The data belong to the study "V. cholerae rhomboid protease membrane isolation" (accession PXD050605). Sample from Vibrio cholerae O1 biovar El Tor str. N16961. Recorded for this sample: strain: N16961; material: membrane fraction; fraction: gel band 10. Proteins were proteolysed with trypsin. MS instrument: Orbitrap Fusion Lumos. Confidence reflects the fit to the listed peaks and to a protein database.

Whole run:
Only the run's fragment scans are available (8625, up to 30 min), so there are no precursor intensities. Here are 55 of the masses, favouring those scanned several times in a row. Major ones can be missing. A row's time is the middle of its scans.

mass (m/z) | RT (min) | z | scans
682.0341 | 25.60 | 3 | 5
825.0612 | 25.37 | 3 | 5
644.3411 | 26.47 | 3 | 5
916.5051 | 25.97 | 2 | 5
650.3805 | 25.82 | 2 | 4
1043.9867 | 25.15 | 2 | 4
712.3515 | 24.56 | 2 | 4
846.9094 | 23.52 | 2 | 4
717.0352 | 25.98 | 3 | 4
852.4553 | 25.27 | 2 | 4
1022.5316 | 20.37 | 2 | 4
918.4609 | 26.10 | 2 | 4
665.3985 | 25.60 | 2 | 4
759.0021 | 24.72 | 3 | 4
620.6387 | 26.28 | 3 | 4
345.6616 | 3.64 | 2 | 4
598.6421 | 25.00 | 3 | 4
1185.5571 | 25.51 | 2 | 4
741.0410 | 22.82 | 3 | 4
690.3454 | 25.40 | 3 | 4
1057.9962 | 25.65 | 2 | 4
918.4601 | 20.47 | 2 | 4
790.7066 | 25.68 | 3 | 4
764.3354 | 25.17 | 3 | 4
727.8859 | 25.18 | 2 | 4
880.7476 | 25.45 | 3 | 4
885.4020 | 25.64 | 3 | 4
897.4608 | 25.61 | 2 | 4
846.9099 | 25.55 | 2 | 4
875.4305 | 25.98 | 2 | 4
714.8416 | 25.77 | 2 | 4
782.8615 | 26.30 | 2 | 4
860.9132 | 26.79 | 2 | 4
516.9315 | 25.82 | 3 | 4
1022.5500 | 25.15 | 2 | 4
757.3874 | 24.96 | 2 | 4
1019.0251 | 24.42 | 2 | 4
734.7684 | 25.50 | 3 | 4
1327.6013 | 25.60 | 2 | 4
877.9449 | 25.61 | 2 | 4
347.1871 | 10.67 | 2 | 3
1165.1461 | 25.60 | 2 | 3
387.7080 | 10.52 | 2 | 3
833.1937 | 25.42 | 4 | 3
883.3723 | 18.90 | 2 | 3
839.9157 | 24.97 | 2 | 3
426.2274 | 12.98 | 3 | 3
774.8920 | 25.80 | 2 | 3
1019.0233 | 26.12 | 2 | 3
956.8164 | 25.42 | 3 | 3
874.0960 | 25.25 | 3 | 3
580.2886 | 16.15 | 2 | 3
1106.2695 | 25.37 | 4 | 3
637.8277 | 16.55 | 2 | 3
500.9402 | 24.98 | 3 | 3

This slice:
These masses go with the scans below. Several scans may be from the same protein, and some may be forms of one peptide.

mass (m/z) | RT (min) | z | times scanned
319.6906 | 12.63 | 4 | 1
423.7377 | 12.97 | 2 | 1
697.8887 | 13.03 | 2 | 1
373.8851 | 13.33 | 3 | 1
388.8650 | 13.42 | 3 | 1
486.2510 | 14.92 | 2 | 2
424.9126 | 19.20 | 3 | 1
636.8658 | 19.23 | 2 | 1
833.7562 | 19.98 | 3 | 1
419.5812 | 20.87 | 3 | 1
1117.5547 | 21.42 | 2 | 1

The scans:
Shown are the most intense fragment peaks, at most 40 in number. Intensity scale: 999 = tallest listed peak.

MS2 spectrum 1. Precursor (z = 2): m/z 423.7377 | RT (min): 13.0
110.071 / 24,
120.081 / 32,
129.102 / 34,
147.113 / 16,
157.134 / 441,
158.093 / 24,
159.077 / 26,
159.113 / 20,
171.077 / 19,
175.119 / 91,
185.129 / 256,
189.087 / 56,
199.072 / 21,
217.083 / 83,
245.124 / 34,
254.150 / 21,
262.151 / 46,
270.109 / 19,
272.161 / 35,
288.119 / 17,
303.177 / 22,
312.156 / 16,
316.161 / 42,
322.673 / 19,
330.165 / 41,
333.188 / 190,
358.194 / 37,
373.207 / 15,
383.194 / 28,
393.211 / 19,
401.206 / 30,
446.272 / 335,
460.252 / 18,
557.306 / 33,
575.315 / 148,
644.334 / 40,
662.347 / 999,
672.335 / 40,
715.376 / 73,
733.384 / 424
Fragment ions: 175.119 -> y1, 262.151 -> y2, 333.188 -> y3, 446.272 -> y4, 575.315 -> y5, 662.347 -> y6, 733.384 -> y7, 185.129 -> b2, 272.161 -> b3, 401.206 -> b4, 158.093 -> y1-NH3, 245.124 -> y2-NH3, 316.161 -> y3-NH3, 557.306 -> y5-H2O, 644.334 -> y6-H2O, 322.673 -> y6-H2O++, 715.376 -> y7-H2O, 358.194 -> y7-H2O++, 254.150 -> b3-H2O, 383.194 -> b4-H2O, 157.134 -> a2, 373.207 -> a4, 159.077 -> internal-AS, 189.087 -> internal-SE-CO, 199.072 -> internal-SE-H2O, 217.083 -> internal-SE, 270.109 -> internal-ASE-H2O, 288.119 -> internal-ASE, 312.156 -> internal-SEI-H2O, 330.165 -> internal-SEI
Assignment: LASEIASR (confidence 0.99)
From: Large ribosomal subunit protein uL13 (rplM, Q9KUF1)

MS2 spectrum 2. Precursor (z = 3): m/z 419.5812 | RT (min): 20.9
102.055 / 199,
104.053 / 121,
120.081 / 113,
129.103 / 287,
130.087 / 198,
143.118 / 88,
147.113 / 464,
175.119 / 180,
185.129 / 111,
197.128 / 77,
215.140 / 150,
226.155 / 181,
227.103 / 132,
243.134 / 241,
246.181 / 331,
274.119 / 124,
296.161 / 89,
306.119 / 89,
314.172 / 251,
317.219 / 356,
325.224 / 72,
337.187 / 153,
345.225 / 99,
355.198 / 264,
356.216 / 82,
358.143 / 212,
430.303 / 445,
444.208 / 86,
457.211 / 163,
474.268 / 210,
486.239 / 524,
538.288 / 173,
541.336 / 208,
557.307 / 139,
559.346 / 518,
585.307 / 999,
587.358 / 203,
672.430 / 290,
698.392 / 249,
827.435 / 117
Fragment ions: 147.113 -> y1, 246.181 -> y2, 317.219 -> y3, 430.303 -> y4, 559.346 -> y5, 672.430 -> y6, 226.155 -> b2, 355.198 -> b3, 486.239 -> b4, 585.307 -> b5, 698.392 -> b6, 827.435 -> b7, 129.103 -> y1-H2O, 130.087 -> y1-NH3, 541.336 -> y5-H2O, 337.187 -> b3-H2O, 185.129 -> internal-LA, 215.140 -> internal-LE-CO, 227.103 -> internal-PE, 243.134 -> internal-LE, 296.161 -> internal-ELA-H2O, 314.172 -> internal-ELA, 356.216 -> internal-LEL, 358.143 -> internal-PEM, 457.211 -> internal-PEMV, 102.055 -> immonium E, 104.053 -> immonium M
Assignment: KPEMVLELAVK (confidence 0.99)
From: Large ribosomal subunit protein uL13 (rplM, Q9KUF1)

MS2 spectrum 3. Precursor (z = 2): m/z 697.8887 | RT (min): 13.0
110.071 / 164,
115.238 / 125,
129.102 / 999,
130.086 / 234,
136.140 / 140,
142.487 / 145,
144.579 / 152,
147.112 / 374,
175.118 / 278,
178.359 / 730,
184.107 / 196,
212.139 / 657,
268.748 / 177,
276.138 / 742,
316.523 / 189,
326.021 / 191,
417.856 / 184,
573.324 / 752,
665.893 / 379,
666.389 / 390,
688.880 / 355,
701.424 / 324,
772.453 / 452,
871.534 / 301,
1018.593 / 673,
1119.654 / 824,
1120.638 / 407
Fragment ions: 147.112 -> y1, 573.324 -> y5, 701.424 -> y6, 772.453 -> y7, 871.534 -> y8, 1018.593 -> y9, 1119.654 -> y10, 276.138 -> b2, 129.102 -> y1-H2O, 130.086 -> y1-NH3, 212.139 -> b2-CH4SO, 665.893 -> precursor-CH4SO++, 688.880 -> precursor-H2O++, 666.389 -> precursor-CH4SO++ M+1
Assignment: M(ox)KTFVAKPETVK (confidence 0.99)
From: Large ribosomal subunit protein uL13 (rplM, Q9KUF1)

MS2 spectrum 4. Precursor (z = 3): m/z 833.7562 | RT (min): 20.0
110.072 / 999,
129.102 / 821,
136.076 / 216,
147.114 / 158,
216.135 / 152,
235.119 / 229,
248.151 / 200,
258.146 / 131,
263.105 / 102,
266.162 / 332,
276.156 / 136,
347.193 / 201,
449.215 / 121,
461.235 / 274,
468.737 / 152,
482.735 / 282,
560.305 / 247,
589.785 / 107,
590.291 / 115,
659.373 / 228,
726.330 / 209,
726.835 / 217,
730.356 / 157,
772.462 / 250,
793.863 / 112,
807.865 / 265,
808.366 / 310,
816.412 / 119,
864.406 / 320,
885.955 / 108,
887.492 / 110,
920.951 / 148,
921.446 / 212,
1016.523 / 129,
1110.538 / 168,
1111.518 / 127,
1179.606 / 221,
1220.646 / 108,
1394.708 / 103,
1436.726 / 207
Fragment ions: 147.114 -> y1, 276.156 -> y2, 347.193 -> y3, 461.235 -> y4, 560.305 -> y5, 659.373 -> y6, 772.462 -> y7, 1220.646 -> y11, 1436.726 -> y13, 266.162 -> b2, 730.356 -> b6, 482.735 -> b8++, 589.785 -> b10++, 726.330 -> b13++, 807.865 -> b14++, 864.406 -> b15++, 920.951 -> b16++, 129.102 -> y1-H2O, 258.146 -> y2-H2O, 248.151 -> b2-H2O, 449.215 -> b4-NH3, 235.119 -> internal-PH, 110.072 -> immonium H, 136.076 -> immonium Y, 590.291 -> b10++ M+1, 726.835 -> b13++ M+1, 808.366 -> b14++ M+1, 921.446 -> b16++ M+1
Assignment: HKAEYTPHVDTGDYIIVVNAEK (confidence 0.99)
From: Large ribosomal subunit protein uL13 (rplM, Q9KUF1)

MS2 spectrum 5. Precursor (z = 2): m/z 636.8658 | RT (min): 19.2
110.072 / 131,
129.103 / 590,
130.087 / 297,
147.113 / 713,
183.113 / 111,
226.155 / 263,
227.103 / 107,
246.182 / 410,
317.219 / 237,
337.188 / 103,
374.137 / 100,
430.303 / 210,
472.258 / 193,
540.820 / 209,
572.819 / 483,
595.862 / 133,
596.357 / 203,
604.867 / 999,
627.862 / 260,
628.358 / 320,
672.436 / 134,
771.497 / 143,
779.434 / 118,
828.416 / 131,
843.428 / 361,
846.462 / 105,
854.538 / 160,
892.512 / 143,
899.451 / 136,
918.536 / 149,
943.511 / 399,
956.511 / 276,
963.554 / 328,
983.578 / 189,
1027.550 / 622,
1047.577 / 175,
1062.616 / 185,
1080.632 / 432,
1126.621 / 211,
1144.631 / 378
Compared with scan 2, this peptide measures about 16.00 Da heavier. Shared peaks include scan 2's b2, y1, y2, y3, y4 and y6. Shifted by that mass: that scan's b7 to 843.428.
Fragment ions: 147.113 -> y1, 246.182 -> y2, 317.219 -> y3, 430.303 -> y4, 672.436 -> y6, 771.497 -> y7, 918.536 -> y8, 1047.577 -> y9, 1144.631 -> y10, 572.819 -> y10++, 226.155 -> b2, 843.428 -> b7, 956.511 -> b8, 1027.550 -> b9, 1126.621 -> b10, 129.103 -> y1-H2O, 130.087 -> y1-NH3, 854.538 -> y8-CH4SO, 983.578 -> y9-CH4SO, 1080.632 -> y10-CH4SO, 540.820 -> y10-CH4SO++, 337.188 -> b3-H2O, 779.434 -> b7-CH4SO, 892.512 -> b8-CH4SO, 963.554 -> b9-CH4SO, 1062.616 -> b10-CH4SO, 604.867 -> precursor-CH4SO++, 627.862 -> precursor-H2O++, 628.358 -> precursor-NH3++, 227.103 -> internal-PE, 374.137 -> internal-PEM(ox)
Assignment: KPEM(ox)VLELAVK (confidence 0.99)
From: Large ribosomal subunit protein uL13 (rplM, Q9KUF1)

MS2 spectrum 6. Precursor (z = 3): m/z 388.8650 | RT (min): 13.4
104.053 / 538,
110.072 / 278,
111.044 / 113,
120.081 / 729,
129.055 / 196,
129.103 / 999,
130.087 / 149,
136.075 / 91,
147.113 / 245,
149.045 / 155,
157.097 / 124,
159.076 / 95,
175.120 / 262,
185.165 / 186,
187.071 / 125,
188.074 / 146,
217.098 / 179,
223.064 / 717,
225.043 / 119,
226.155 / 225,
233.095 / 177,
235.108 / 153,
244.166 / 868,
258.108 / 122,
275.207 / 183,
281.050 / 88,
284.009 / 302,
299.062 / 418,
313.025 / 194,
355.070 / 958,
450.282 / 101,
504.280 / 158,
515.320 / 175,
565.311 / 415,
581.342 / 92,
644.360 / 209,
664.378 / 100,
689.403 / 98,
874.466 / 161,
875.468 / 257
Fragment ions: 147.113 -> y1, 244.166 -> y2, 581.342 -> y5, 129.103 -> y1-H2O, 130.087 -> y1-NH3, 226.155 -> y2-H2O, 235.108 -> a2, 110.072 -> immonium H, 120.081 -> immonium F
Assignment: FDPSHHSLPK (confidence 0.90)
From: 1-deoxy-D-xylulose-5-phosphate synthase (dxs, Q9KTL3)

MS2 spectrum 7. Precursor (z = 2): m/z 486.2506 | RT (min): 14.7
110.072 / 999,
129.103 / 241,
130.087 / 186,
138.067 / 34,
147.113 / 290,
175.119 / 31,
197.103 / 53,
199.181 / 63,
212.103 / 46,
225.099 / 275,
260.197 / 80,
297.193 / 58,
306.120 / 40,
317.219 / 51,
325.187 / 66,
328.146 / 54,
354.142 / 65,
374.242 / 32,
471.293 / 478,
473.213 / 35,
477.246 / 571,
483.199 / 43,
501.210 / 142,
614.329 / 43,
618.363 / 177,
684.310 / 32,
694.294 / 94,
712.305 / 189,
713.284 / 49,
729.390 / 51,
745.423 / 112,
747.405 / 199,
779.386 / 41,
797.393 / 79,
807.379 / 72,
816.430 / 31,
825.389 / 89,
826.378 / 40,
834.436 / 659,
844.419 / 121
Fragment ions: 147.113 -> y1, 260.197 -> y2, 317.219 -> y3, 374.242 -> y4, 471.293 -> y5, 618.363 -> y6, 747.405 -> y7, 834.436 -> y8, 225.099 -> b2, 354.142 -> b3, 501.210 -> b4, 328.146 -> b6++, 712.305 -> b7, 825.389 -> b8, 129.103 -> y1-H2O, 130.087 -> y1-NH3, 729.390 -> y7-H2O, 816.430 -> y8-H2O, 483.199 -> b4-H2O, 694.294 -> b7-H2O, 807.379 -> b8-H2O, 197.103 -> a2, 473.213 -> a4, 684.310 -> a7, 797.393 -> a8, 477.246 -> precursor-H2O++, 212.103 -> internal-PGG, 325.187 -> internal-PGGL, 110.072 -> immonium H
Assignment: HSEFPGGLK (confidence 0.99)
From: Large ribosomal subunit protein uL13 (rplM, Q9KUF1)

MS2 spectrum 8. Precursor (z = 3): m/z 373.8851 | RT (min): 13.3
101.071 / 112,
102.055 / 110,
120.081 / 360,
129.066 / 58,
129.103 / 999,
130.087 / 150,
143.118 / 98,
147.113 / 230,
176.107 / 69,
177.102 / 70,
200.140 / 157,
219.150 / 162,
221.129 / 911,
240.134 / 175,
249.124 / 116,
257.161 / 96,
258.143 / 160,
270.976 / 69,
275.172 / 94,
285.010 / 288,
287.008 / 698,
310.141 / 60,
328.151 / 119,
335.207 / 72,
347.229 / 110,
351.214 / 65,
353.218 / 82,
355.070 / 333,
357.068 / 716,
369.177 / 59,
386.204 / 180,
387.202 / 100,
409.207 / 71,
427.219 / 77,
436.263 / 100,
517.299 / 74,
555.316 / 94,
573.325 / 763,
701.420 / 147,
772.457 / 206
Against scan 3, this peptide measures about 275.13 Da lighter. Recurring here: that scan's y1, y5, y6 and y7.
Fragment ions: 147.113 -> y1, 347.229 -> y3, 573.325 -> y5, 701.420 -> y6, 351.214 -> y6++, 772.457 -> y7, 436.263 -> y8++, 249.124 -> b2, 129.103 -> y1-H2O, 130.087 -> y1-NH3, 555.316 -> y5-H2O, 221.129 -> a2, 310.141 -> internal-PET-H2O, 328.151 -> internal-PET, 427.219 -> internal-PETV, 102.055 -> immonium E, 120.081 -> immonium F
Assignment: TFVAKPETVK (confidence 0.99)
From: Large ribosomal subunit protein uL13 (rplM, Q9KUF1)

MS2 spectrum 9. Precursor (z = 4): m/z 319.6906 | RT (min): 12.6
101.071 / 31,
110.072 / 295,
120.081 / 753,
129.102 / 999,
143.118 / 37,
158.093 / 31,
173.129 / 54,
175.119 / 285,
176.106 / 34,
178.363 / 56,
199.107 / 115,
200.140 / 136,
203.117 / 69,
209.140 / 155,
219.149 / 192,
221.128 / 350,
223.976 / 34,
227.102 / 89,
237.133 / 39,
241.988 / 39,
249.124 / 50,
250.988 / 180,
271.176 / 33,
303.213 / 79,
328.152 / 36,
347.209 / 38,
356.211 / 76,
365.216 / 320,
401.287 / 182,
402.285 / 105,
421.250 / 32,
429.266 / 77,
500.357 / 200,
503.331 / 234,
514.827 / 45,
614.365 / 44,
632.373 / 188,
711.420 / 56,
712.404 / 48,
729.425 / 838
Against scan 8, this peptide measures about 156.10 Da heavier. The peaks in common include that scan's b2. Shifted by that mass, divided by the ion's charge: that scan's y1 to 303.213 (y2 here), y3 to 503.331 (y4 here), y5 to 729.425 (y6 here), y6++ to 429.266 (y7++ here).
Fragment ions: 175.119 -> y1, 303.213 -> y2, 402.285 -> y3, 503.331 -> y4, 632.373 -> y5, 729.425 -> y6, 365.216 -> y6++, 429.266 -> y7++, 249.124 -> b2, 158.093 -> y1-NH3, 614.365 -> y5-H2O, 711.420 -> y6-H2O, 712.404 -> y6-NH3, 356.211 -> y6-H2O++, 221.128 -> a2, 199.107 -> internal-PE-CO, 200.140 -> internal-AK, 227.102 -> internal-PE, 328.152 -> internal-PET, 120.081 -> immonium F
Assignment: TFVAKPETVKR (confidence 0.99)
From: Large ribosomal subunit protein uL13 (rplM, Q9KUF1)

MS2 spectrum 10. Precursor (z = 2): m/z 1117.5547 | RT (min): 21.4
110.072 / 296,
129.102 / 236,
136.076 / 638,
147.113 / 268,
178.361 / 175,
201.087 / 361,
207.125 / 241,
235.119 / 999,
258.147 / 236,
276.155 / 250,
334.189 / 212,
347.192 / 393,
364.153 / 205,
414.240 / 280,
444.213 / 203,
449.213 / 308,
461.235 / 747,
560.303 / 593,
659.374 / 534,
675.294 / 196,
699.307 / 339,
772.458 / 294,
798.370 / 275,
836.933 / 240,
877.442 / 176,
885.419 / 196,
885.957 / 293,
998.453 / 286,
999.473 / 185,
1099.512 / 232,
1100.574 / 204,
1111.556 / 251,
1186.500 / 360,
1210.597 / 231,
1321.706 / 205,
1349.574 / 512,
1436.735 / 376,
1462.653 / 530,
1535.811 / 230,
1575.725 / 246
Relative to scan 4, the neutral mass is about 265.15 Da lighter. Shared peaks include scan 4's y1, y2, y3, y4, y5, y6, y7 and y13. Moved by the same mass, divided by the ion's charge: that scan's b14++ to 675.294 (b12++ here).
Fragment ions: 147.113 -> y1, 276.155 -> y2, 347.192 -> y3, 461.235 -> y4, 560.303 -> y5, 659.374 -> y6, 772.458 -> y7, 1321.706 -> y12, 1436.735 -> y13, 1535.811 -> y14, 836.933 -> y15++, 201.087 -> b2, 364.153 -> b3, 699.307 -> b6, 798.370 -> b7, 1186.500 -> b11, 1349.574 -> b12, 675.294 -> b12++, 1462.653 -> b13, 1575.725 -> b14, 129.102 -> y1-H2O, 258.147 -> y2-H2O, 444.213 -> y4-NH3, 207.125 -> internal-PH-CO, 235.119 -> internal-PH, 334.189 -> internal-PHV, 449.213 -> internal-PHVD, 110.072 -> immonium H, 136.076 -> immonium Y
Assignment: AEYTPHVDTGDYIIVVNAEK (confidence 0.99)
From: Large ribosomal subunit protein uL13 (rplM, Q9KUF1)

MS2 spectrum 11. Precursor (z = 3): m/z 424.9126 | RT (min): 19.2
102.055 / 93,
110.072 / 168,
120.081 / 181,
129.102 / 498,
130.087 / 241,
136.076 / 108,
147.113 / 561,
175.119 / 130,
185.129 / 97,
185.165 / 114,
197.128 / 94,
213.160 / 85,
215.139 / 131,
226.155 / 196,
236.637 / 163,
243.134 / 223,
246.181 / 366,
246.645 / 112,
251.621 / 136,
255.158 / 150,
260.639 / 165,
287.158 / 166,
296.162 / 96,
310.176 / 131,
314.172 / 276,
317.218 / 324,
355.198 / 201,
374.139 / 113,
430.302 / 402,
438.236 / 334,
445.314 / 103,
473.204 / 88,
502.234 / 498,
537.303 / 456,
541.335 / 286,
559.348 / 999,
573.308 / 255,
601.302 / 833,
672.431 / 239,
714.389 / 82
The same neutral mass as scan 5, at another charge and at about the same time. Recurring here: that scan's b2, y1, y2, y3, y4 and y6.
Fragment ions: 147.113 -> y1, 246.181 -> y2, 317.218 -> y3, 430.302 -> y4, 559.348 -> y5, 672.431 -> y6, 226.155 -> b2, 355.198 -> b3, 502.234 -> b4, 251.621 -> b4++, 601.302 -> b5, 714.389 -> b6, 129.102 -> y1-H2O, 130.087 -> y1-NH3, 541.335 -> y5-H2O, 438.236 -> b4-CH4SO, 537.303 -> b5-CH4SO, 573.308 -> a5, 185.129 -> internal-LA, 185.165 -> internal-VL-CO, 213.160 -> internal-VL, 215.139 -> internal-LE-CO, 243.134 -> internal-LE, 296.162 -> internal-ELA-H2O, 314.172 -> internal-ELA, 374.139 -> internal-PEM(ox), 473.204 -> internal-PEM(ox)V, 102.055 -> immonium E
Assignment: KPEM(ox)VLELAVK (confidence 0.99)
From: Large ribosomal subunit protein uL13 (rplM, Q9KUF1)

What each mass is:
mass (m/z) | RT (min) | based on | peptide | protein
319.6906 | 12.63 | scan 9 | TFVAKPETVKR | rplM
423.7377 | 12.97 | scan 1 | LASEIASR | rplM
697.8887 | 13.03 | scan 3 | M(ox)KTFVAKPETVK | rplM
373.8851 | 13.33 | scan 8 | TFVAKPETVK | rplM
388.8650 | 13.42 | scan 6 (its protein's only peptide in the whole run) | FDPSHHSLPK | dxs (rests on one peptide)
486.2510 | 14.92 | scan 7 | HSEFPGGLK | rplM
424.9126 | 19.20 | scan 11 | KPEM(ox)VLELAVK | rplM
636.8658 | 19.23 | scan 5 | KPEM(ox)VLELAVK | rplM
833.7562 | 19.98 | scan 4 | HKAEYTPHVDTGDYIIVVNAEK | rplM
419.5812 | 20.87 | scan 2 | KPEMVLELAVK | rplM
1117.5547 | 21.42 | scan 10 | AEYTPHVDTGDYIIVVNAEK | rplM

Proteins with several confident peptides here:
- Scans 1, 2, 3, 4, 5, 7, 8, 9, 10 and 11: 8 peptides of Large ribosomal subunit protein uL13 (rplM, Q9KUF1). These scans cover residues 1-13, 28-35, 40-61, 77-85 and 96-106 of its 142 residues.